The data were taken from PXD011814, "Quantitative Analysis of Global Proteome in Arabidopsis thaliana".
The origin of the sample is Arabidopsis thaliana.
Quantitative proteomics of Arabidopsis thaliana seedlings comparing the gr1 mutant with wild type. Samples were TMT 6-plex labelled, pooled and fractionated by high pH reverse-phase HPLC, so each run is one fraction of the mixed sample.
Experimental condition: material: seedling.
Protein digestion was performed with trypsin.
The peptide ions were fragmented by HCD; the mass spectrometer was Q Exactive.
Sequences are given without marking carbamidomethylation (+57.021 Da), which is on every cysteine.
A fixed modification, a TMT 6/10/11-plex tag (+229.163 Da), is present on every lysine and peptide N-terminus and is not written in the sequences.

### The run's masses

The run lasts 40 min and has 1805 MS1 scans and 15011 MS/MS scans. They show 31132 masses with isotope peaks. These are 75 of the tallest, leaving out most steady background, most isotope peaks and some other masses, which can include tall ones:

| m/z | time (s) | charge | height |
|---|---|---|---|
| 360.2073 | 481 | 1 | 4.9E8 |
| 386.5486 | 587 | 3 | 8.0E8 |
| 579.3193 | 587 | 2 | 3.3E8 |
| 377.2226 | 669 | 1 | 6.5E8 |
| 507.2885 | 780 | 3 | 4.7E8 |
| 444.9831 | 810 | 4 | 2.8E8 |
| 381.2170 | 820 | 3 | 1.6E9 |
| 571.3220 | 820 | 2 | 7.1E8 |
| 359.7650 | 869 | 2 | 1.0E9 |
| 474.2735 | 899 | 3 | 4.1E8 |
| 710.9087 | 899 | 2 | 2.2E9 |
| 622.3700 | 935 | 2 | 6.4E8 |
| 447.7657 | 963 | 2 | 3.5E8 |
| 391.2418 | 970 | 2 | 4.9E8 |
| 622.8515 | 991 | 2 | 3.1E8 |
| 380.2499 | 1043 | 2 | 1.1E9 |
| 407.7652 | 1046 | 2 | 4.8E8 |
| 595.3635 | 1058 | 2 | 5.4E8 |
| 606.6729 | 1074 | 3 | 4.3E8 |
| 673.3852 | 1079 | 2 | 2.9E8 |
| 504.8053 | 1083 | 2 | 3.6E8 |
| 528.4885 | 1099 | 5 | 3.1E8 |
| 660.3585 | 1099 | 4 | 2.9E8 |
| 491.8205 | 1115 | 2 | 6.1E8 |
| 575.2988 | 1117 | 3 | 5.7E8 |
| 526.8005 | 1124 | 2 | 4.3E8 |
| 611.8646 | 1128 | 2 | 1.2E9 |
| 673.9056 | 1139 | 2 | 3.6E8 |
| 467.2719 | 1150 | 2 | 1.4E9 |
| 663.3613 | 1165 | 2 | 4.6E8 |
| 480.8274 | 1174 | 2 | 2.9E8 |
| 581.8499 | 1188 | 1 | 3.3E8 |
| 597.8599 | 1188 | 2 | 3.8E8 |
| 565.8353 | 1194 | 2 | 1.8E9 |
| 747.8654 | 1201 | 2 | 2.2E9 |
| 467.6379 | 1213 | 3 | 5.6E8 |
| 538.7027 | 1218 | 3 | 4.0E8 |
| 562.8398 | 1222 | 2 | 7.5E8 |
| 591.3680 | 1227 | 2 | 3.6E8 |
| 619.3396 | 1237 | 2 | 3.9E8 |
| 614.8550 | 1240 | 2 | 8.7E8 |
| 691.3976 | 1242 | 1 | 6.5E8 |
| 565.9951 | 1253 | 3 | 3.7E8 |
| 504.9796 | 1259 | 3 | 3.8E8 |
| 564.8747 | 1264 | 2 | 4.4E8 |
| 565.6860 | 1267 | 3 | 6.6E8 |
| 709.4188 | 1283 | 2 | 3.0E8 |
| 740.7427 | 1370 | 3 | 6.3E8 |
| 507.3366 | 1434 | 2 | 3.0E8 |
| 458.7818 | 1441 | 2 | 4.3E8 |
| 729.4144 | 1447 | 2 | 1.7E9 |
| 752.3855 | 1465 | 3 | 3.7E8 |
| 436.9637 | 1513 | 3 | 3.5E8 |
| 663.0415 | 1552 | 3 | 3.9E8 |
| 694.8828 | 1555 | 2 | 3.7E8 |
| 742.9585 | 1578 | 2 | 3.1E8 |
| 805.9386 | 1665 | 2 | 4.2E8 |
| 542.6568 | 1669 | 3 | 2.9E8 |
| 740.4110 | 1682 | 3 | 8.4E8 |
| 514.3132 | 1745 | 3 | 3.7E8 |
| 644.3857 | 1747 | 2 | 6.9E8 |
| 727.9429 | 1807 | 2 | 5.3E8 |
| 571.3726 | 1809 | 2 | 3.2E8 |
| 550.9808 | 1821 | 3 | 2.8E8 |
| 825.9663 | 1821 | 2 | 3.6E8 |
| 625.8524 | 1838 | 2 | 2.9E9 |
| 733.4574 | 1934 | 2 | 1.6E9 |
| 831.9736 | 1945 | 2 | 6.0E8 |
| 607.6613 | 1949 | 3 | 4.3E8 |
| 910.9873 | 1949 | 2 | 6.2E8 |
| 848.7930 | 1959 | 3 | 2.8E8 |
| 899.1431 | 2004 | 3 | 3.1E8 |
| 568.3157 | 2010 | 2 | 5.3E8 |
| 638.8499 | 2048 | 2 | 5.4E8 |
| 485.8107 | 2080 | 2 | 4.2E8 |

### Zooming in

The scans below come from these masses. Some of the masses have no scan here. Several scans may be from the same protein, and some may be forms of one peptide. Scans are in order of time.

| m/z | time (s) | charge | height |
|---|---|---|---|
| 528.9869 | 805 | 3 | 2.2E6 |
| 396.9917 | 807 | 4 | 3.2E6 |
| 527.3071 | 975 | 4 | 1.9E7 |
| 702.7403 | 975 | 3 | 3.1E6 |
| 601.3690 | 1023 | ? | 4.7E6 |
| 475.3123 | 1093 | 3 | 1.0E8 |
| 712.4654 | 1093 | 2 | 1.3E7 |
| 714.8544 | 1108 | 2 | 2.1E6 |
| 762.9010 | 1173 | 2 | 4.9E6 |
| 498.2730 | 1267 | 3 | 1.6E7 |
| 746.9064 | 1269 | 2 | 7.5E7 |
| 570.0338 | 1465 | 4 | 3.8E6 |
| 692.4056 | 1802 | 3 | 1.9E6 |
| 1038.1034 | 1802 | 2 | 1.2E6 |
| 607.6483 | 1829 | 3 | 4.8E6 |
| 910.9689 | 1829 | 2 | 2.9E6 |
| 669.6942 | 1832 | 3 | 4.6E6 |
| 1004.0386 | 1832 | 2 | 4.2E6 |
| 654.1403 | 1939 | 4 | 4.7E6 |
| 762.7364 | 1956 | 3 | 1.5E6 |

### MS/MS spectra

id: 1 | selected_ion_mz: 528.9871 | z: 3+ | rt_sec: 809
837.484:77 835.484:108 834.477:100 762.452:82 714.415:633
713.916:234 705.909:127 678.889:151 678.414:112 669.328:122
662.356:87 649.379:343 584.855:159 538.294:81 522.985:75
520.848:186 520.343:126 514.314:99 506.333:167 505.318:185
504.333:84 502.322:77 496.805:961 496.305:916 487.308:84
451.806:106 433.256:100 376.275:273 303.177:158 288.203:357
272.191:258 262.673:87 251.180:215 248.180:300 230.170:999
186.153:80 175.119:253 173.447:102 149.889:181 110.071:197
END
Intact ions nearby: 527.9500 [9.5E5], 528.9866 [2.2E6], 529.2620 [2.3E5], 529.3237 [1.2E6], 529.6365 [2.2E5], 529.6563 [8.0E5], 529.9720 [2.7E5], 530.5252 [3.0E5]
Possible peptides:
* TKLTHEELR | high, 99%
From: Glucose-6-phosphate 1-dehydrogenase 1, chloroplastic (G6PD1, Q43727)
Interpreted peaks: 110.071: immonium H, 175.119: y1, 230.170: cleaved tag, 288.203: y2, 451.806: b4²⁺, 522.985: p-H2O³⁺, 584.855: b6²⁺, 649.379: b7²⁺

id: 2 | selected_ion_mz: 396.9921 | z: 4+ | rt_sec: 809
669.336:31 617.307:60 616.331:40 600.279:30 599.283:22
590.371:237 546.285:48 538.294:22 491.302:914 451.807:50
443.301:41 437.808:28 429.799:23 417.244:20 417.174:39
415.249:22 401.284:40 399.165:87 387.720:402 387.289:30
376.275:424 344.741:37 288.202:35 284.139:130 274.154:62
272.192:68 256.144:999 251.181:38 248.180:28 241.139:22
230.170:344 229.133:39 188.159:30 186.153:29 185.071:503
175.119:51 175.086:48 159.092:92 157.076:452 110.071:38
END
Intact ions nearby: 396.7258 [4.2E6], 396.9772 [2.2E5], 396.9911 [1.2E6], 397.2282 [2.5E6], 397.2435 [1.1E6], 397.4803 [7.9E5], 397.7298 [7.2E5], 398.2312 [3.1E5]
Same neutral mass as scan 1, in a different charge state and at about the same time. The peaks in common include that scan's b4²⁺, y1 and y2.
Possible peptides:
* TKLTHEELR | fairly high, 90%
From: Glucose-6-phosphate 1-dehydrogenase 1, chloroplastic (G6PD1, Q43727)
Interpreted peaks: 110.071: immonium H, 175.119: y1, 230.170: cleaved tag, 288.202: y2, 344.741: b2²⁺, 401.284: b3²⁺, 417.244: y3, 451.807: b4²⁺, 546.285: y4

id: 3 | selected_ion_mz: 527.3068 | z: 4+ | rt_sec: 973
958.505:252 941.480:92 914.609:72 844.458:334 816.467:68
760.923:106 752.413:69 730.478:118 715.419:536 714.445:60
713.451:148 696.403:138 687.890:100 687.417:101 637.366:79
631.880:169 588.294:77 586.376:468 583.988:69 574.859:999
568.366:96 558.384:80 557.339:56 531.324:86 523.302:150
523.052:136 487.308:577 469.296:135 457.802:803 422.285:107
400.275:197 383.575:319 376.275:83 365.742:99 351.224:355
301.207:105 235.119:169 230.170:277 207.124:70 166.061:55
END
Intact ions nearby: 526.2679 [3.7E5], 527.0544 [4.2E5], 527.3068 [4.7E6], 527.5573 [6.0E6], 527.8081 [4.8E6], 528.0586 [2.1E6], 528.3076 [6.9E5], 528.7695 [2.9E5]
Possible peptides:
* AVSVEENPHAIPTRK | high, 99%
From: Thiocyanate methyltransferase 1 (HOL1, Q0WP12)
Interpreted peaks: 207.124: internal PH-CO, 230.170: cleaved tag, 235.119: internal PH, 301.207: b1, 351.224: y7³⁺, 365.742: y4²⁺, 376.275: y1, 383.575: y8³⁺, 400.275: b2, 422.285: y5²⁺, 457.802: y6²⁺, 469.296: b3-H2O, 487.308: b3, 523.052: p-NH3⁴⁺, 523.302: p-NH3⁴⁺+i, 558.384: a4, 568.366: b4-H2O, 574.859: y8²⁺, 586.376: b4, 588.294: b9-NH3²⁺, 631.880: y9²⁺, 687.890: y10-NH3²⁺, 696.403: y10²⁺, 713.451: y4-NH3, 715.419: b5, 730.478: y4, 752.413: y11-NH3²⁺, 760.923: y11²⁺, 816.467: a6, 844.458: b6, 941.480: b7-NH3, 958.505: b7

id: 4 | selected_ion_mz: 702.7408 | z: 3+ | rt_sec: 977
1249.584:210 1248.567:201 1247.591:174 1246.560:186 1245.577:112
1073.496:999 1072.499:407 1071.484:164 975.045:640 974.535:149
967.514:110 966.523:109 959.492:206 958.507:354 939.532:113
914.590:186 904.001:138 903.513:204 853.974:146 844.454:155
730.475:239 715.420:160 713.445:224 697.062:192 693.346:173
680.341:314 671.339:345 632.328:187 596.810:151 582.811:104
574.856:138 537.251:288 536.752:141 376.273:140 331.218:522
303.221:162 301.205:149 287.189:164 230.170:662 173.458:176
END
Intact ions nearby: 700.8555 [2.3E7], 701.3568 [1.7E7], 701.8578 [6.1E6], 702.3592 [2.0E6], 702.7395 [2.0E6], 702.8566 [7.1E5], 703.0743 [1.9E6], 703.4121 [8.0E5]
The same neutral mass as scan 3, at another charge and at about the same time. Shared peaks include that scan's b1, b5, b6, b7, y1, y4 and y8²⁺.
Possible peptides:
* AVSVEENPHAIPTRK | high, 99%
From: Thiocyanate methyltransferase 1 (HOL1, Q0WP12)
Interpreted peaks: 230.170: cleaved tag, 301.205: b1, 376.273: y1, 574.856: y8²⁺, 596.810: b9²⁺, 632.328: b10²⁺, 697.062: p-NH3³⁺, 713.445: y4-NH3, 715.420: b5, 730.475: y4, 844.454: b6, 853.974: y13²⁺, 903.513: y14²⁺, 914.590: y6, 958.507: b7

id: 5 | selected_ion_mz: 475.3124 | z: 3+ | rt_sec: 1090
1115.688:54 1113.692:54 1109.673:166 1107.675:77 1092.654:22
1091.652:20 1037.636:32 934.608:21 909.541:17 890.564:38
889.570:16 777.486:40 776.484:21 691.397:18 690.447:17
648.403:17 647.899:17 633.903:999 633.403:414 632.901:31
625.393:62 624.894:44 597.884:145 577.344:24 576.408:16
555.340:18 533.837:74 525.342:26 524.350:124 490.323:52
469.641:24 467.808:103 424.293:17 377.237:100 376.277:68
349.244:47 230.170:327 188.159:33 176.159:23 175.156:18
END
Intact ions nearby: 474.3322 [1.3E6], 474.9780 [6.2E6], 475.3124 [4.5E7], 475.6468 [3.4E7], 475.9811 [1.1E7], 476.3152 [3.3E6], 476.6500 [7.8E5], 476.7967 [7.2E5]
Possible peptides:
* FLSKGGK | high, 98%
From: Reverse transcriptase domain-containing protein (AXX17_ATUG00130, A0A178U878)
Interpreted peaks: 230.170: cleaved tag, 349.244: a1, 376.277: y1, 377.237: b1, 424.293: y4²⁺, 467.808: b4²⁺, 469.641: p-NH3³⁺, 490.323: b2, 524.350: y6²⁺, 577.344: b3, 934.608: b4

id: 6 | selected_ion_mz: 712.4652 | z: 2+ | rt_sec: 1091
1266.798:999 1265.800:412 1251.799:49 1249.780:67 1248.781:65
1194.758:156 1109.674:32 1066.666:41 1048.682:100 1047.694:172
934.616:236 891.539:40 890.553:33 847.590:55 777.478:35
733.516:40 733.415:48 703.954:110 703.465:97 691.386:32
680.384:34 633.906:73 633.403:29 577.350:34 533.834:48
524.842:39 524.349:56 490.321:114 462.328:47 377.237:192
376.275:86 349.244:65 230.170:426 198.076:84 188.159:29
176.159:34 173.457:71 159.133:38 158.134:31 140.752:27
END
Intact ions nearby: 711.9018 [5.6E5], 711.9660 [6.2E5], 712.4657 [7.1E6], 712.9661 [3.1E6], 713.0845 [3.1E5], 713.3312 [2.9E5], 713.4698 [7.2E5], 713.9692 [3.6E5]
The same neutral mass as scan 5, in a different charge state and at about the same time. Shared peaks include that scan's b1, b2, b3, b4, y1 and y6²⁺.
Possible peptides:
* FLSKGGK | fairly high, 95%
From: Reverse transcriptase domain-containing protein (AXX17_ATUG00130, A0A178U878)
Interpreted peaks: 230.170: cleaved tag, 349.244: a1, 376.275: y1, 377.237: b1, 462.328: a2, 490.321: b2, 524.349: y6²⁺, 577.350: b3, 703.465: p-H2O²⁺, 703.954: p-NH3²⁺, 934.616: b4, 1047.694: y6

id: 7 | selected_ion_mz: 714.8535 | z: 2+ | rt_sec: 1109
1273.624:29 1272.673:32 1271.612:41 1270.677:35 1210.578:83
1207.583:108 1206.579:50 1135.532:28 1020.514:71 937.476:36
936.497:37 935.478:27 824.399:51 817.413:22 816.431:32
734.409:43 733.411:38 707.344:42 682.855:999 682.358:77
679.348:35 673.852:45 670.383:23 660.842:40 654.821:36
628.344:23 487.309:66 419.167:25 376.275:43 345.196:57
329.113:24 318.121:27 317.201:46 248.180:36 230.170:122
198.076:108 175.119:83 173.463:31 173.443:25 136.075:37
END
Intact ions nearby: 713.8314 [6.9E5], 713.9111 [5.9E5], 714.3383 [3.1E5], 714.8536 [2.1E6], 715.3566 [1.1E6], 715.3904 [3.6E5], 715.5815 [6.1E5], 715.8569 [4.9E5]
Possible peptides:
* DM[+15.9949]ISSTLTCR | fairly high, 90%
From: Glucose-6-phosphate 1-dehydrogenase 1, chloroplastic (G6PD1, Q43727)
Interpreted peaks: 175.119: y1, 230.170: cleaved tag, 317.201: a1, 318.121: y2-NH3, 345.196: b1, 419.167: y3-NH3, 682.855: p-CH4SO²⁺, 816.431: b6-CH4SO, 824.399: y7, 937.476: y8, 1020.514: y9-CH4SO

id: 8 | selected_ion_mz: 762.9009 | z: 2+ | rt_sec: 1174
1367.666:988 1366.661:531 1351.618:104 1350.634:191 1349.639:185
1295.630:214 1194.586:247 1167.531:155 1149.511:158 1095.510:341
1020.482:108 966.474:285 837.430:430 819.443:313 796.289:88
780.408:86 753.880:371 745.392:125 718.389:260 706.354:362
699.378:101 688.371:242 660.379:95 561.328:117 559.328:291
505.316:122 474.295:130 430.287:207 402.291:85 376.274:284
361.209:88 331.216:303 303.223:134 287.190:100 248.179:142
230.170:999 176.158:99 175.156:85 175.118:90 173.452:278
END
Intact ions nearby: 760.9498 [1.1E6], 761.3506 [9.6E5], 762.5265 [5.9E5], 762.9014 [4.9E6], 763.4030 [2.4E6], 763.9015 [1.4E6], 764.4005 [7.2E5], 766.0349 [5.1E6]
Possible peptides:
* TVEEGGW[+31.9898]EK | fairly high, 90%
From: Thiocyanate methyltransferase 1 (HOL1, Q0WP12)
Interpreted peaks: 230.170: cleaved tag, 303.223: a1, 331.216: b1, 376.274: y1, 402.291: a2, 430.287: b2, 505.316: y2, 559.328: b3, 660.379: a4, 688.371: b4, 706.354: y3-NH3, 745.392: b5, 780.408: y4, 837.430: y5, 966.474: y6, 1020.482: b7, 1095.510: y7, 1149.511: b8, 1194.586: y8

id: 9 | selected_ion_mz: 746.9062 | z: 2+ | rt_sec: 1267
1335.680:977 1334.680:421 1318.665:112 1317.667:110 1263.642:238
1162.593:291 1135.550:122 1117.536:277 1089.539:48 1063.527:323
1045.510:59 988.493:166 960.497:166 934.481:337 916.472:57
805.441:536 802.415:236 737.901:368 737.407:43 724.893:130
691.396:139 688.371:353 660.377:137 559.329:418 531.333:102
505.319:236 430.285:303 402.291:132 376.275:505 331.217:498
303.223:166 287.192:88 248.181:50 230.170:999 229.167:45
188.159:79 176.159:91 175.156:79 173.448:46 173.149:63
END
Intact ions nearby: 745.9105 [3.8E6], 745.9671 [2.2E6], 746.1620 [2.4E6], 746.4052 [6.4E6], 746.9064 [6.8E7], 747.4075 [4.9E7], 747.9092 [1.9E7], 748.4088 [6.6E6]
Relative to scan 8, this peptide measures about 31.99 Da lighter. Shared peaks include scan 8's b1, b2, b3, b4, y1 and y2. Shifted by that mass: scan 8's b7 to 988.493, b8 to 1117.536, y5 to 805.441, y6 to 934.481, y7 to 1063.527.
Possible peptides:
* TVEEGGWEK | high, 99%
From: Thiocyanate methyltransferase 1 (HOL1, Q0WP12)
Interpreted peaks: 230.170: cleaved tag, 303.223: a1, 331.217: b1, 376.275: y1, 402.291: a2, 430.285: b2, 505.319: y2, 531.333: a3, 559.329: b3, 660.377: a4, 688.371: b4, 691.396: y3, 737.901: p-H2O²⁺, 802.415: b6, 805.441: y5, 916.472: y6-H2O, 934.481: y6, 960.497: a7, 988.493: b7, 1045.510: y7-H2O, 1063.527: y7, 1089.539: a8, 1117.536: b8, 1162.593: y8

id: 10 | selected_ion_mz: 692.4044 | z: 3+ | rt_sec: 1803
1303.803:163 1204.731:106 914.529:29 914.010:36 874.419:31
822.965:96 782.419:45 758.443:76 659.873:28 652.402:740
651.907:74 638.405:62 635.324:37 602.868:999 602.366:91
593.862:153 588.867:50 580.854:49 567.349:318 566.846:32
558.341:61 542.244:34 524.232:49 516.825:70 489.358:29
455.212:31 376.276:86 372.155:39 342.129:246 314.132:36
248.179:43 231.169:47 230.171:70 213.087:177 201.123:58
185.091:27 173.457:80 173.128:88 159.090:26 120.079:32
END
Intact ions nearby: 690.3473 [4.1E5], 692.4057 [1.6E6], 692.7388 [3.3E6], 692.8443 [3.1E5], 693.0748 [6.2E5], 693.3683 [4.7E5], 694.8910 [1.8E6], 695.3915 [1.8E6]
Possible peptides:
* KLSSSATAVPDELSLV | fairly high, 90%
From: Zeta-carotene desaturase, chloroplastic/chromoplastic (ZDS1, Q38893)
Interpreted peaks: 173.128: internal LS-CO, 185.091: internal PD-CO, 201.123: internal LS, 213.087: internal PD, 230.171: cleaved tag, 231.169: y2, 342.129: internal PDE, 455.212: internal PDEL, 516.825: b6²⁺, 542.244: internal PDELS, 558.341: b7-H2O²⁺, 567.349: b7²⁺, 593.862: b8-H2O²⁺, 602.868: b8²⁺, 652.402: b9²⁺, 758.443: b11²⁺, 822.965: b12²⁺, 914.010: b14-H2O²⁺, 1204.731: b8, 1303.803: b9

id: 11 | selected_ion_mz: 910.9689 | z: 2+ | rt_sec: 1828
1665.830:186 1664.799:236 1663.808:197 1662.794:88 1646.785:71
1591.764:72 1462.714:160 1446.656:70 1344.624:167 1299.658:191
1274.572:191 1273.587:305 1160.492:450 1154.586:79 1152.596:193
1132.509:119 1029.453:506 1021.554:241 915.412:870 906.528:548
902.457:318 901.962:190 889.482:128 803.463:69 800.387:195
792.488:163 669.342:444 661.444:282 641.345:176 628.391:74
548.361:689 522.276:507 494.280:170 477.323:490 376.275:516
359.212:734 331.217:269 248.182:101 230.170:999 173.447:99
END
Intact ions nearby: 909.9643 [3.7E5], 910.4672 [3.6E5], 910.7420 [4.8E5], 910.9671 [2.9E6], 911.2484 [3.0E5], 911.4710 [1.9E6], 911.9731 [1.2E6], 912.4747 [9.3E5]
Possible peptides:
* EYFMDNMIATK | high, 99%
From: Uncharacterized protein (At3g53560, A0A384KTJ9)
Interpreted peaks: 230.170: cleaved tag, 331.217: a1, 359.212: b1, 376.275: y1, 477.323: y2, 494.280: a2, 522.276: b2, 548.361: y3, 641.345: a3, 661.444: y4, 669.342: b3, 792.488: y5, 800.387: b4, 901.962: p-H2O²⁺, 902.457: p-NH3²⁺, 906.528: y6, 915.412: b5, 1021.554: y7, 1029.453: b6, 1152.596: y8, 1160.492: b7, 1273.587: b8, 1299.658: y9, 1344.624: b9, 1462.714: y10

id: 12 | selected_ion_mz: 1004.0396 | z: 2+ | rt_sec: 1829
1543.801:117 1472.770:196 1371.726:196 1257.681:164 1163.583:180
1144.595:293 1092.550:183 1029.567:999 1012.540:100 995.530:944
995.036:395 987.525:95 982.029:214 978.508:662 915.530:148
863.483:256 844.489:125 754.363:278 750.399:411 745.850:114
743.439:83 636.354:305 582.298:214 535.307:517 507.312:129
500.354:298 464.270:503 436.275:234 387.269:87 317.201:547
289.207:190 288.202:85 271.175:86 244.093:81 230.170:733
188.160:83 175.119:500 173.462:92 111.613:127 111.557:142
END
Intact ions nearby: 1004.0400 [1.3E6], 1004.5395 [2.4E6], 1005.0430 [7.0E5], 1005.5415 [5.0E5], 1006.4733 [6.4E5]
Possible peptides:
* SFATNLDNATNELVIR | high, 99%
From: Glucose-6-phosphate 1-dehydrogenase 1, chloroplastic (G6PD1, Q43727)
Interpreted peaks: 175.119: y1, 230.170: cleaved tag, 244.093: internal NE, 271.175: y2-NH3, 288.202: y2, 289.207: a1, 317.201: b1, 387.269: y3, 436.275: a2, 464.270: b2, 500.354: y4, 507.312: a3, 535.307: b3, 636.354: b4, 743.439: y6, 750.399: b5, 844.489: y7, 863.483: b6, 915.530: y8, 978.508: b7, 995.036: p-H2O²⁺, 995.530: p-NH3²⁺, 1012.540: y9-NH3, 1029.567: y9, 1092.550: b8, 1144.595: y10, 1163.583: b9, 1257.681: y11, 1371.726: y12, 1472.770: y13, 1543.801: y14

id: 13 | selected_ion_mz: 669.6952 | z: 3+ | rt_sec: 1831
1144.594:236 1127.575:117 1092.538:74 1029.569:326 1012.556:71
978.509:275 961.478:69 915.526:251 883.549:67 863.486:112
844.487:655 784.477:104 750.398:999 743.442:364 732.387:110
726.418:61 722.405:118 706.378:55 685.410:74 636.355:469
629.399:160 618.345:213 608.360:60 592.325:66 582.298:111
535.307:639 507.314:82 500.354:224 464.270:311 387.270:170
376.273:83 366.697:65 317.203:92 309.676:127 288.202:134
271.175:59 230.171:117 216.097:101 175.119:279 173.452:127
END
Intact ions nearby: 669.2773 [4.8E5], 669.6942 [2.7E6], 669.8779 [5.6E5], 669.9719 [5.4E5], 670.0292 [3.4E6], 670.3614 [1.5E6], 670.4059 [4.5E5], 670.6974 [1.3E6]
Same neutral mass as scan 12, in a different charge state and at about the same time. Shared peaks include scan 12's y2, y3, y4, y6, y7, y8, y9 and y10.
Possible peptides:
* SFATNLDNATNELVIR | high, 99%
From: Glucose-6-phosphate 1-dehydrogenase 1, chloroplastic (G6PD1, Q43727)
Interpreted peaks: 175.119: y1, 216.097: internal TN, 230.171: cleaved tag, 271.175: y2-NH3, 288.202: y2, 317.203: b1, 387.270: y3, 464.270: b2, 500.354: y4, 507.314: a3, 535.307: b3, 608.360: a4, 618.345: b4-H2O, 629.399: y5, 636.355: b4, 722.405: a5, 726.418: y6-NH3, 732.387: b5-H2O, 743.442: y6, 750.398: b5, 844.487: y7, 863.486: b6, 915.526: y8, 961.478: b7-NH3, 978.509: b7, 1029.569: y9, 1127.575: y10-NH3, 1144.594: y10

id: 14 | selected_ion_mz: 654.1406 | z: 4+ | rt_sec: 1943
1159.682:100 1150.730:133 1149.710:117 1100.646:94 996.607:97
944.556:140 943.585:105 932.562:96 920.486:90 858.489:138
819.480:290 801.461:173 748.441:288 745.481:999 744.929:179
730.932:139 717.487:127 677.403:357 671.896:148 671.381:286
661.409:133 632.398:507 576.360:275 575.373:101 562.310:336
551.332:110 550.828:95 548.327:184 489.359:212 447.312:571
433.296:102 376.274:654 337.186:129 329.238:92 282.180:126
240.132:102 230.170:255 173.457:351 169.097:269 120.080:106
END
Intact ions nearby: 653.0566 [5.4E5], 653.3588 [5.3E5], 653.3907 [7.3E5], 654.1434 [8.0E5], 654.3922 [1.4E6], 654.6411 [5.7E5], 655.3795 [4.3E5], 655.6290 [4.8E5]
Possible peptides:
* KVPDLSENFINPGAALLK | low, 40%
From: AP-1 complex subunit gamma-2 (At1g60070, Q9ZUI6), if the peptide is right
Interpreted peaks: 120.080: immonium F, 230.170: cleaved tag, 376.274: y1, 489.359: y2, 671.381: b8²⁺, 744.929: b9²⁺, 801.461: b10²⁺, 858.489: b11²⁺

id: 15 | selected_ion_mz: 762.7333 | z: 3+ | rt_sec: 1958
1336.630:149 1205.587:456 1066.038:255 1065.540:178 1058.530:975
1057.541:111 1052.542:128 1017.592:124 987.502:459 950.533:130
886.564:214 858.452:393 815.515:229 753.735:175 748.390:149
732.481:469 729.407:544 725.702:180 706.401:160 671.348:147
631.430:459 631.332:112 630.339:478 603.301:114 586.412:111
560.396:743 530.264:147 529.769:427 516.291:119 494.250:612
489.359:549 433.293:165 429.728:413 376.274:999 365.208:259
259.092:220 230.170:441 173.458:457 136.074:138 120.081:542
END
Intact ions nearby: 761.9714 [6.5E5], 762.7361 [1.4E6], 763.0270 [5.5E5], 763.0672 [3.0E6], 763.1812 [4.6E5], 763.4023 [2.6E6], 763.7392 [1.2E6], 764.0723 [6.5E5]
Possible peptides:
* NATNVEEAFMAM[+15.9949]TAAIK | fairly high, 90%
* NATNVEEAFM[+15.9949]AMTAAIK | very low, 10%
The fragments leave the site open.
From: Ras-related protein RABD2b (RABD2B, Q9FPJ4) (or a close relative)
Interpreted peaks (best match): 120.081: immonium F, 230.170: cleaved tag, 259.092: internal EE, 376.274: y1, 489.359: y2, 516.291: b3, 560.396: y3, 630.339: b4, 631.430: y4, 729.407: b5, 732.481: y5, 815.515: y6-CH4SO, 858.452: b6, 987.502: b7, 1017.592: y8-CH4SO, 1058.530: b8, 1205.587: b9, 1336.630: b10

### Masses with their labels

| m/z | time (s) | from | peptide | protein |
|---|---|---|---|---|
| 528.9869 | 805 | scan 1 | TKLTHEELR | G6PD1 |
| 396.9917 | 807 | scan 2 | TKLTHEELR | G6PD1 |
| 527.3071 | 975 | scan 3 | AVSVEENPHAIPTRK | HOL1 |
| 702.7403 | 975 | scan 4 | AVSVEENPHAIPTRK | HOL1 |
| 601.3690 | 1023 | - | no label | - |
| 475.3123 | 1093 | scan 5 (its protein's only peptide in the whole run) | FLSKGGK | Reverse transcriptase domain-containing protein (A0A178U878) (rests on one peptide) |
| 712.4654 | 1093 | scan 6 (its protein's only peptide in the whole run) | FLSKGGK | Reverse transcriptase domain-containing protein (A0A178U878) (rests on one peptide) |
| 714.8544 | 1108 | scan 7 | DM[+15.9949]ISSTLTCR | G6PD1 |
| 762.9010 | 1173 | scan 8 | TVEEGGW[+31.9898]EK | HOL1 |
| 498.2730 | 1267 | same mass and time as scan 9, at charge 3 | TVEEGGWEK | HOL1 |
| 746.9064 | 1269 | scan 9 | TVEEGGWEK | HOL1 |
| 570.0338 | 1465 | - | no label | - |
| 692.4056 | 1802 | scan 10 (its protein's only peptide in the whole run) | KLSSSATAVPDELSLV | ZDS1 (rests on one peptide) |
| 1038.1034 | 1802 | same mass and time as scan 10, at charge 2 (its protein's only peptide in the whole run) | KLSSSATAVPDELSLV | ZDS1 (rests on one peptide) |
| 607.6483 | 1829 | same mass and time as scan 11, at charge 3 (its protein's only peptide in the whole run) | EYFMDNMIATK | Uncharacterized protein (A0A384KTJ9) (rests on one peptide) |
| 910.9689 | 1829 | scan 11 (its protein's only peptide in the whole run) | EYFMDNMIATK | Uncharacterized protein (A0A384KTJ9) (rests on one peptide) |
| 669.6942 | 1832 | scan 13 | SFATNLDNATNELVIR | G6PD1 |
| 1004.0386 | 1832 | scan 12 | SFATNLDNATNELVIR | G6PD1 |
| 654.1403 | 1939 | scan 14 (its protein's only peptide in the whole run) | KVPDLSENFINPGAALLK (only a guess) | At1g60070, if the peptide is right (rests on one peptide) |
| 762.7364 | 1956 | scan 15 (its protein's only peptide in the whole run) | NATNVEEAFMAM[+15.9949]TAAIK (site uncertain) | RABD2B (or a close relative) (rests on one peptide) |

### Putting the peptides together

- Scans 1, 2, 7, 12 and 13: 3 peptides of Glucose-6-phosphate 1-dehydrogenase 1, chloroplastic (G6PD1, Q43727). These scans cover residues 132-150 and 446-461 of its 576 residues.
- Scans 3, 4, 8 and 9: 2 peptides of Thiocyanate methyltransferase 1 (HOL1, Q0WP12). These scans cover residues 30-38 and 201-215 of its 227 residues.